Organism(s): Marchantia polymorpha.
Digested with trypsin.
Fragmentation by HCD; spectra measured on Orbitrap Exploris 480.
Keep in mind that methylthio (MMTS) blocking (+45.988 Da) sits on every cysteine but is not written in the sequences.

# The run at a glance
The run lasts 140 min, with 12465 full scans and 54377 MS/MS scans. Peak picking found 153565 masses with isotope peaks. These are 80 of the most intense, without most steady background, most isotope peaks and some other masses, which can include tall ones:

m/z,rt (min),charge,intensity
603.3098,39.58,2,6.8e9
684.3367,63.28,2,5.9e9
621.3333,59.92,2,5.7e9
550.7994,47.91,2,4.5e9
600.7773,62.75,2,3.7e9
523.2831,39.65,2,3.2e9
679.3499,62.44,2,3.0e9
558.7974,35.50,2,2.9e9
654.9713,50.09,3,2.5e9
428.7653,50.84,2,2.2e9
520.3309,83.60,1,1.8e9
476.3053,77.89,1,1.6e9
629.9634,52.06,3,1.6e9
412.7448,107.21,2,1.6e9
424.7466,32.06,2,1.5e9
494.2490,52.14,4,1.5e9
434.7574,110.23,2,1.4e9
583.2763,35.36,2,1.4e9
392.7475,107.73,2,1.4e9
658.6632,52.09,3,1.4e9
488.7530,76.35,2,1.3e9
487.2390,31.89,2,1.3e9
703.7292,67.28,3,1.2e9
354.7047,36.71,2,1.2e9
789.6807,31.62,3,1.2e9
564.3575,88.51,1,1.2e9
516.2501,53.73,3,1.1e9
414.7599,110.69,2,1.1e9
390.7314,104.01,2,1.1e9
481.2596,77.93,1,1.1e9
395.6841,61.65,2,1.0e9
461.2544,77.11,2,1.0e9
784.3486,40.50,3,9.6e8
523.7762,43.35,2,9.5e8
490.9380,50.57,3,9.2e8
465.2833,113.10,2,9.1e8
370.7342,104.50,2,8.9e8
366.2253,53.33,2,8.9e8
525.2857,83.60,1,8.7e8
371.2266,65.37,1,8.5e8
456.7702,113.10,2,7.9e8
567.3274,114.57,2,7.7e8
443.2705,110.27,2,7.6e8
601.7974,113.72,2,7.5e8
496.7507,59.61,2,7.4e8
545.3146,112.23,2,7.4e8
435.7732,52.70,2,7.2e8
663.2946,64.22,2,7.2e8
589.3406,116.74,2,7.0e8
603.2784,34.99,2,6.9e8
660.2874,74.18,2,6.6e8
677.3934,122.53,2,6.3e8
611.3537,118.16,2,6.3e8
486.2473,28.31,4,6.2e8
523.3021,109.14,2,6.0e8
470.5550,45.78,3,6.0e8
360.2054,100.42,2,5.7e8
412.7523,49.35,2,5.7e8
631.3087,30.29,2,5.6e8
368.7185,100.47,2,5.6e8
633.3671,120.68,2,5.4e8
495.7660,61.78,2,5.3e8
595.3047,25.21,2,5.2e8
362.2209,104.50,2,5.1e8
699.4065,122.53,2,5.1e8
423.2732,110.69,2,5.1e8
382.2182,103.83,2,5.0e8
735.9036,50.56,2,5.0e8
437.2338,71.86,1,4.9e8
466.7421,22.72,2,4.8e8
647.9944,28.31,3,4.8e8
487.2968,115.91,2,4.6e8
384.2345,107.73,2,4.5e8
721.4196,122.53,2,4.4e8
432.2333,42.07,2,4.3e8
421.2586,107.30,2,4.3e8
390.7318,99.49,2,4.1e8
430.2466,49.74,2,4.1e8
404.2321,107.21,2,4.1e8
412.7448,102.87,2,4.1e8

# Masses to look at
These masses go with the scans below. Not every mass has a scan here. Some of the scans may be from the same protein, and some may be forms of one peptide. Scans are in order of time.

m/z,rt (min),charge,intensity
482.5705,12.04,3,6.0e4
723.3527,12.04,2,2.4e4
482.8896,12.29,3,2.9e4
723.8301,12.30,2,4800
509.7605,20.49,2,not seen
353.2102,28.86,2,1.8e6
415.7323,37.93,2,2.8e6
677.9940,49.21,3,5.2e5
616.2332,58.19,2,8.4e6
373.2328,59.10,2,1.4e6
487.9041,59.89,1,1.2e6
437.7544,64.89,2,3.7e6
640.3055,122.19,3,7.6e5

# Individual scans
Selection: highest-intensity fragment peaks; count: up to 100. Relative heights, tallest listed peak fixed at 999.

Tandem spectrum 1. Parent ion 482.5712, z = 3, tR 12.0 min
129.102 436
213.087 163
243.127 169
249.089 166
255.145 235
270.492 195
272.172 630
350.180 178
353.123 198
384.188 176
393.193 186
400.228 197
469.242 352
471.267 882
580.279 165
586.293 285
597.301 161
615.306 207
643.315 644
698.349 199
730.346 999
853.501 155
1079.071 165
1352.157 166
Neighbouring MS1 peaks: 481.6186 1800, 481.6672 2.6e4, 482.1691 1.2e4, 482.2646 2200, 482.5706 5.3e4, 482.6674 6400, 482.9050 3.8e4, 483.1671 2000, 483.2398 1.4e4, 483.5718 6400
Matches: {"KATANETSGDAQPR": 0.99}
Assigned peaks: 255.145 y2-NH3, 272.172 y2, 393.193 b8-H2O²⁺, 400.228 y3, 469.242 b5-NH3, 471.267 y4, 586.293 y5, 597.301 b6-H2O, 615.306 b6, 643.315 y6, 698.349 b7-H2O, 730.346 y7

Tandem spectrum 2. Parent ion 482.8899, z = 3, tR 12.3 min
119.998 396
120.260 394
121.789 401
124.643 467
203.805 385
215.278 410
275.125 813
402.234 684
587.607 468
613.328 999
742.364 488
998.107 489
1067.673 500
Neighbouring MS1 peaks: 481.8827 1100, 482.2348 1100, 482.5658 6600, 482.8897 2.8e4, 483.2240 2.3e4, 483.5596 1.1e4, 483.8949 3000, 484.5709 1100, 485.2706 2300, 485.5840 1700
Matches: {"HHTEAEEPNGPTK": 0.85, "another sequence or form": 0.15}
Assigned peaks: 275.125 b2, 402.234 y4, 613.328 y6, 742.364 y7

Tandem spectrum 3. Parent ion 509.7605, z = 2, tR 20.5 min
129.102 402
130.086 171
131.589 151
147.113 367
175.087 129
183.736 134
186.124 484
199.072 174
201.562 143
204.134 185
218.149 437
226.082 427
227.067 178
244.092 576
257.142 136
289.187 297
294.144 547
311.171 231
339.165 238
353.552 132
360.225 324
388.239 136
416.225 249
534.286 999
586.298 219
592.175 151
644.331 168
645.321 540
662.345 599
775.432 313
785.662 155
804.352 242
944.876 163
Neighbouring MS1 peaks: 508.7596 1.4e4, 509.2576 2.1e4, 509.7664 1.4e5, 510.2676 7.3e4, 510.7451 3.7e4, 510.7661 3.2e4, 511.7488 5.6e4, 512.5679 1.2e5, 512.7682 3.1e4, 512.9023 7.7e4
Matches: {"ENLQSSAAAK": 0.99}
Assigned peaks: 129.102 y1-H2O, 130.086 y1-NH3, 147.113 y1, 218.149 y2, 226.082 b2-H2O, 227.067 b2-NH3, 244.092 b2, 289.187 y3, 339.165 b3-H2O, 360.225 y4, 534.286 y6, 644.331 y7-H2O, 645.321 y7-NH3, 662.345 y7, 775.432 y8

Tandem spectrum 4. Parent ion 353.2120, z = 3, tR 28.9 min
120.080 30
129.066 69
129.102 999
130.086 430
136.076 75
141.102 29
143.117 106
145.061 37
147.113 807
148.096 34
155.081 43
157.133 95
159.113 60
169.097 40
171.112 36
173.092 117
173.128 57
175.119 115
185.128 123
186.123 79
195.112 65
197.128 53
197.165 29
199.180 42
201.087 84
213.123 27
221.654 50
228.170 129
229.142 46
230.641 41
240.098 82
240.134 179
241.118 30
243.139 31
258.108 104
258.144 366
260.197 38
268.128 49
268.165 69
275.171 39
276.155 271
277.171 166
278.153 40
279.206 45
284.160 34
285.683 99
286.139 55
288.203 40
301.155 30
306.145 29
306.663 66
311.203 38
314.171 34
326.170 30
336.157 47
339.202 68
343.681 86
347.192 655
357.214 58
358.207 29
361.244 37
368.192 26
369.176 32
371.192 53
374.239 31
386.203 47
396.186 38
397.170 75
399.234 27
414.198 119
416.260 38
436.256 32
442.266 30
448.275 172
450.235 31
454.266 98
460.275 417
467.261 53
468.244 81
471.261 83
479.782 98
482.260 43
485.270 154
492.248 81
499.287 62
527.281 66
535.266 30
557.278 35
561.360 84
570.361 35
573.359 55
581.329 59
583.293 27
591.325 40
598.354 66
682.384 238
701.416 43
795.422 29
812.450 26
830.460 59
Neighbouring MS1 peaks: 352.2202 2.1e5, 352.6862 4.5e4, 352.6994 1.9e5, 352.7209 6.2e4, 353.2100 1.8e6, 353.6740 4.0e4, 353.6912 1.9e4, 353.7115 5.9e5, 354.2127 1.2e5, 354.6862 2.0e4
Matches: {"VKEQILAEK": 0.99}
Assigned peaks: 129.102 y1-H2O, 130.086 y1-NH3, 147.113 y1, 157.133 LA-CO internal, 173.092 AE-CO internal, 185.128 LA internal, 201.087 AE internal, 228.170 b2, 230.641 y4²⁺, 240.098 EQ-H2O internal, 243.139 b4²⁺, 258.108 EQ internal, 258.144 y2-H2O, 276.155 y2, 314.171 LAE internal, 339.202 b3-H2O, 347.192 y3, 357.214 b3, 368.192 KEQ-H2O internal, 371.192 EQI internal, 386.203 KEQ internal, 442.266 y4-H2O, 460.275 y4, 467.261 b4-H2O, 468.244 b4-NH3, 479.782 y8²⁺, 485.270 b4, 499.287 KEQI internal, 570.361 a5, 573.359 y5, 581.329 b5-NH3, 598.354 b5, 701.416 y6, 812.450 y7-H2O, 830.460 y7

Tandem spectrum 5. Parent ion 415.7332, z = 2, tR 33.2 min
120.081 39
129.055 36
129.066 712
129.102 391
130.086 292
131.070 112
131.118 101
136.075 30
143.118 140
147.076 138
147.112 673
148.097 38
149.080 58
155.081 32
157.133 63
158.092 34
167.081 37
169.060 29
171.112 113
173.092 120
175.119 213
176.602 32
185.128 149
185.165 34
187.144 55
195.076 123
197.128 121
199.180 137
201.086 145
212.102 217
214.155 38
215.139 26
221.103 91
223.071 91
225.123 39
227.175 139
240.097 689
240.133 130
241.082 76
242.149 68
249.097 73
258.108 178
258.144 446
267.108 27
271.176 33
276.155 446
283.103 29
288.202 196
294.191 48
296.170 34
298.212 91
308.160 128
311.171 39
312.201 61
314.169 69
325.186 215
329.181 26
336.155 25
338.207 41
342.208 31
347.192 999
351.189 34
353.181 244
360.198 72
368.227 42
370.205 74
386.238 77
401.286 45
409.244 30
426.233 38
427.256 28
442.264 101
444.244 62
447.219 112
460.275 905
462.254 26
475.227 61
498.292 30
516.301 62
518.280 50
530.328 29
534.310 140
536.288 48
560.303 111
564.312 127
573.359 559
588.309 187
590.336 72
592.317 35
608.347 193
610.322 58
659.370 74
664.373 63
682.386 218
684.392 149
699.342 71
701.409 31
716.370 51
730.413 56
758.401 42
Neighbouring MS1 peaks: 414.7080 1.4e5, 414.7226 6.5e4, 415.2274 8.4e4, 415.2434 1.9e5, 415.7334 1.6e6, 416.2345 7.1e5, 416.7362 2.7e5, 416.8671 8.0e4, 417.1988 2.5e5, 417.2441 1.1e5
Relative to scan 4, this peptide measures about 227.16 Da lighter. Shared peaks include scan 4's y1, y2, y3, y4 and y5. Moved by the same mass: scan 4's b4 to 258.108 (b2 here).
Matches: {"EQILAEK": 0.99}
Assigned peaks: 129.102 y1-H2O, 130.086 y1-NH3, 147.112 y1, 157.133 LA-CO internal, 173.092 AE-CO internal, 185.128 LA internal, 199.180 IL-CO internal, 201.086 AE internal, 214.155 QI-CO internal, 227.175 IL internal, 240.097 b2-H2O, 241.082 b2-NH3, 242.149 QI internal, 258.108 b2, 258.144 y2-H2O, 276.155 y2, 298.212 ILA internal, 314.169 LAE internal, 329.181 y3-H2O, 342.208 y6-H2O²⁺, 347.192 y3, 353.181 b3-H2O, 427.256 ILAE internal, 442.264 y4-H2O, 460.275 y4, 573.359 y5, 684.392 y6-NH3

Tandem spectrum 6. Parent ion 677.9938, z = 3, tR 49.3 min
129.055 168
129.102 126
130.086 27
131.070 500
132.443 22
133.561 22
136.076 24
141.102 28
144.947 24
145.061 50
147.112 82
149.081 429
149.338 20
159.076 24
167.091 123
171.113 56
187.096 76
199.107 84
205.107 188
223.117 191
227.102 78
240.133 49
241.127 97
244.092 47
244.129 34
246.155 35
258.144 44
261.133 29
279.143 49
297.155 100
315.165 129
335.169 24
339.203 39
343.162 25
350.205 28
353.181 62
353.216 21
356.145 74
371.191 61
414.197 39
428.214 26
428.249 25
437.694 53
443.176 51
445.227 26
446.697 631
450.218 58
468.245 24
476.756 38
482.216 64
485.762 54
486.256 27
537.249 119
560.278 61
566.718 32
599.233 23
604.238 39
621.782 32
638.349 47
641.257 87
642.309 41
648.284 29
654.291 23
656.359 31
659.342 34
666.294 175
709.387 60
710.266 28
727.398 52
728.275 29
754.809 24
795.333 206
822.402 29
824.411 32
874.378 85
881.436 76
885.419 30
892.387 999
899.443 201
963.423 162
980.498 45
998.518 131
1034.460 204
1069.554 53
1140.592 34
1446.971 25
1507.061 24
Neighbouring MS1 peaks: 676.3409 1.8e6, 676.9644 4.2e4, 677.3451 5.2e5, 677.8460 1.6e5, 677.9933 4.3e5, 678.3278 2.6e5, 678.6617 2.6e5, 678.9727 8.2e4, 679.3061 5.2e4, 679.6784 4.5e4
Matches: {"EKVEGLAN(deam)GVAAPEESSSEK": 0.98}
Assigned peaks: 129.102 y1-H2O, 130.086 y1-NH3, 147.112 y1, 171.113 GL internal, 199.107 PE-CO internal, 227.102 PE internal, 240.133 b2-H2O, 244.092 AN(deam)G internal, 258.144 b2, 339.203 b3-H2O, 343.162 AN(deam)GV internal, 356.145 PEE internal, 371.191 EGLA internal, 437.694 y8-H2O²⁺, 443.176 PEES internal, 446.697 y8²⁺, 450.218 y4, 468.245 b4-H2O, 482.216 y9²⁺, 486.256 b4, 537.249 y5, 638.349 b6-H2O, 648.284 y6-H2O, 656.359 b6, 666.294 y6, 709.387 b7-H2O, 727.398 b7, 795.333 y7, 824.411 b8-H2O, 874.378 y8-H2O, 881.436 b9-H2O, 892.387 y8, 899.443 b9, 963.423 y9, 980.498 b10-H2O, 998.518 b10, 1034.460 y10, 1069.554 b11, 1140.592 b12

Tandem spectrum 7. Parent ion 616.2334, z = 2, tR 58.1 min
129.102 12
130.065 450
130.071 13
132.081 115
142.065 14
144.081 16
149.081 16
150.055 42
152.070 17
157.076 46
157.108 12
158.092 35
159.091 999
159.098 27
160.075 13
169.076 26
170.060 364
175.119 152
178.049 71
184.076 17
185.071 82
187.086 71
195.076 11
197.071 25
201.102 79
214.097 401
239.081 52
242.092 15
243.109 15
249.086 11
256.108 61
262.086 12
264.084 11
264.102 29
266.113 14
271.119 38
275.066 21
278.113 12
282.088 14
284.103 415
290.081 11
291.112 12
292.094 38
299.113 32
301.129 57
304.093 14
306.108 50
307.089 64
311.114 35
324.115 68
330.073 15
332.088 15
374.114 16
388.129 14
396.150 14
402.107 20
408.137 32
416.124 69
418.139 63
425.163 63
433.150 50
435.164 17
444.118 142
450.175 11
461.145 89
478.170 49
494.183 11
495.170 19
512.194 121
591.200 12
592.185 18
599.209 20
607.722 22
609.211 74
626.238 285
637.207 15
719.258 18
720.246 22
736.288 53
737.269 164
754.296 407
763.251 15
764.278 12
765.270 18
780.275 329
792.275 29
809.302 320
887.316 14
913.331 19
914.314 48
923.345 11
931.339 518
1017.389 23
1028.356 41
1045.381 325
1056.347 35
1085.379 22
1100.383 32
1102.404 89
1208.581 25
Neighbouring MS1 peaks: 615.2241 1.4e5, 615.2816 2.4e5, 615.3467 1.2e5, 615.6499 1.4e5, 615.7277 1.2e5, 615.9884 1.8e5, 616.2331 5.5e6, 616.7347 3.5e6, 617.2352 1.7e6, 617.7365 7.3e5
Matches: unknown

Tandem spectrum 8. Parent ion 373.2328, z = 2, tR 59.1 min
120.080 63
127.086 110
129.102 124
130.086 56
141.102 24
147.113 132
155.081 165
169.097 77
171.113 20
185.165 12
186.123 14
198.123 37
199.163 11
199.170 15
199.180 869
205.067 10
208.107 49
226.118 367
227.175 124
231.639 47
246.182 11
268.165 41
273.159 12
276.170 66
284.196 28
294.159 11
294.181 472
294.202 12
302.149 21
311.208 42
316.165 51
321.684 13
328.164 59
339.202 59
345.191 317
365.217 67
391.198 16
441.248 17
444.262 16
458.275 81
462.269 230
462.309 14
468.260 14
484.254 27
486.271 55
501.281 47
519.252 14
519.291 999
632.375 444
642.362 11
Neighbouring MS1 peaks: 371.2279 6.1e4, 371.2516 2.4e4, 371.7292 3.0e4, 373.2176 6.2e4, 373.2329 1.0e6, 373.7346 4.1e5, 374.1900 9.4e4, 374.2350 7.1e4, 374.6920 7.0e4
Matches: {"LLGPAFK": 0.99}
Assigned peaks: 120.080 immonium F, 127.086 GP-CO internal, 129.102 y1-H2O, 130.086 y1-NH3, 141.102 PA-CO internal, 147.113 y1, 155.081 GP internal, 169.097 PA internal, 171.113 LG internal, 199.180 a2, 226.118 GPA internal, 227.175 b2, 231.639 y4²⁺, 268.165 LGP internal, 276.170 y2-H2O, 284.196 b3, 294.181 y2, 316.165 PAF internal, 339.202 LGPA internal, 365.217 y3, 444.262 y4-H2O, 462.269 y4, 519.291 y5, 632.375 y6

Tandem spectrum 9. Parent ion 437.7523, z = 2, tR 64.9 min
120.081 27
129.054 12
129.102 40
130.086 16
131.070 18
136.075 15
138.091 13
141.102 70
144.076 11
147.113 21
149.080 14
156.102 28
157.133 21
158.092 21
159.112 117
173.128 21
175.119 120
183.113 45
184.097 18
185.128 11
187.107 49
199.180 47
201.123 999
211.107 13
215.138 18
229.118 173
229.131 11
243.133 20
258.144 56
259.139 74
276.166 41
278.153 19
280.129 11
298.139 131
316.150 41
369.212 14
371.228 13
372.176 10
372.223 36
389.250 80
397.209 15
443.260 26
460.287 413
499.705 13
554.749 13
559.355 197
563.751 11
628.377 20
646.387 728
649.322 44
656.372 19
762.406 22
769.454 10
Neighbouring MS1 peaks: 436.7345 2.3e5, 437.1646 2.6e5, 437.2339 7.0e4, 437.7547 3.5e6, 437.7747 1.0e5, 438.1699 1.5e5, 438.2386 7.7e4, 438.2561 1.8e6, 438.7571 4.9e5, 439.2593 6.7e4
Matches: {"DLSVALTR": 0.99}
Assigned peaks: 157.133 AL-CO internal, 158.092 y1-NH3, 159.112 SV-CO internal, 175.119 y1, 185.128 AL internal, 187.107 SV internal, 201.123 a2, 211.107 b2-H2O, 215.138 LT internal, 229.118 b2, 258.144 SVA internal, 259.139 y2-NH3, 276.166 y2, 298.139 b3-H2O, 316.150 b3, 371.228 LSVA internal, 372.223 y3-NH3, 389.250 y3, 397.209 b4-H2O, 443.260 y4-NH3, 460.287 y4, 559.355 y5, 628.377 y6-H2O, 646.387 y6

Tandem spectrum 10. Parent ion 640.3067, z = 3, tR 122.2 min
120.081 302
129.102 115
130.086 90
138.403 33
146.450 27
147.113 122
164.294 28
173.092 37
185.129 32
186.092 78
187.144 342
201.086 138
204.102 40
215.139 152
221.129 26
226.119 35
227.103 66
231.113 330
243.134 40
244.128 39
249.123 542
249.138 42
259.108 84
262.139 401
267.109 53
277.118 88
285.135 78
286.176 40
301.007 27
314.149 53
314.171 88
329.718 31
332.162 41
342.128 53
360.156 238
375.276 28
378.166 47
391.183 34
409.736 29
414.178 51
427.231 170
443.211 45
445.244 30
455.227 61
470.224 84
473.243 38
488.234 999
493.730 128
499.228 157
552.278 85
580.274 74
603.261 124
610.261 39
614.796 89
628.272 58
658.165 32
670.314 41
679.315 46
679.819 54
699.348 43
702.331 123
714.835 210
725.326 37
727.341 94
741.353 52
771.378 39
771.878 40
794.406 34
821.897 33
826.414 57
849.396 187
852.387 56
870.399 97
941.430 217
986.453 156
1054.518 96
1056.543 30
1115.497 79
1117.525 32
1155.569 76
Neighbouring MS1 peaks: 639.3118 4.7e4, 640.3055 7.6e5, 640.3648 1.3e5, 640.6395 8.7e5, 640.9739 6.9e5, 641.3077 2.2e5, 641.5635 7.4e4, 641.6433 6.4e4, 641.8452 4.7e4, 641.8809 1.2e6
Matches: {"EFTLAEIEHFVDPEDK": 0.99}
Assigned peaks: 120.081 immonium F, 129.102 y1-H2O, 130.086 y1-NH3, 147.113 y1, 173.092 AE-CO internal, 185.129 LA internal, 187.144 TL-CO internal, 201.086 AE internal, 215.139 TL internal, 227.103 PE internal, 243.134 EI internal, 244.128 y2-H2O, 249.123 a2, 259.108 b2-H2O, 262.139 y2, 267.109 EH internal, 277.118 b2, 285.135 HF internal, 286.176 TLA internal, 314.171 LAE internal, 342.128 DPE internal, 360.156 b3-H2O, 378.166 b3, 391.183 y3, 414.178 EHF internal, 443.211 AEIE internal, 470.224 y4-H2O, 473.243 b4-H2O, 488.234 y4, 493.730 y8²⁺, 499.228 HFVD internal, 603.261 y5, 614.796 y10²⁺, 670.314 y11-H2O²⁺, 679.315 y11²⁺, 679.819 y11²⁺ iso1, 702.331 y6, 714.835 y12²⁺, 771.378 y13²⁺, 771.878 y13²⁺ iso1, 821.897 y14²⁺, 849.396 y7, 986.453 y8, 1115.497 y9

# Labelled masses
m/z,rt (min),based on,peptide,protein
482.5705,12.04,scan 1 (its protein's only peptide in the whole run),KATANETSGDAQPR,DUF4408 domain-containing protein (A0A176WPG6) (rests on one peptide)
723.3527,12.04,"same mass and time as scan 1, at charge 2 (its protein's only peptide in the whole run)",KATANETSGDAQPR,DUF4408 domain-containing protein (A0A176WPG6) (rests on one peptide)
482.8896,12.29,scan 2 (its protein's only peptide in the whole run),HHTEAEEPNGPTK,Major facilitator superfamily (MFS) profile domain-containing protein (A0A176W0K9) (rests on one peptide)
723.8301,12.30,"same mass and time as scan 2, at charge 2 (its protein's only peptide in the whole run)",HHTEAEEPNGPTK,Major facilitator superfamily (MFS) profile domain-containing protein (A0A176W0K9) (rests on one peptide)
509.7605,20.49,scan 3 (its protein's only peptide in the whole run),ENLQSSAAAK,DUF547 domain-containing protein (A0A176W8C5) (rests on one peptide)
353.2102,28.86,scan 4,VKEQILAEK,SEC7 domain-containing protein (A0A176W8N8)
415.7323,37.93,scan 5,EQILAEK,SEC7 domain-containing protein (A0A176W8N8)
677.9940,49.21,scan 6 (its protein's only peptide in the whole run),EKVEGLAN(deam)GVAAPEESSSEK,DnaJ homolog subfamily C member 2 (A0A176W0R4) (rests on one peptide)
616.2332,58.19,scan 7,no label,-
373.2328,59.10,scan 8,LLGPAFK,glycine--tRNA ligase (A0A176WKK4)
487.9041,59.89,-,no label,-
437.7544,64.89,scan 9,DLSVALTR,glycine--tRNA ligase (A0A176WKK4)
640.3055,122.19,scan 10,EFTLAEIEHFVDPEDK,glycine--tRNA ligase (A0A176WKK4)

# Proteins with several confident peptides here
- Scans 4 and 5: 2 peptides of SEC7 domain-containing protein (AXG93_2446s1170, A0A176W8N8). These scans cover residues 1514-1522 of its 1523 residues.
- Scans 8, 9 and 10: 3 peptides of glycine--tRNA ligase (AXG93_2852s1130, A0A176WKK4). These scans cover residues 306-321, 464-470 and 599-606 of its 696 residues.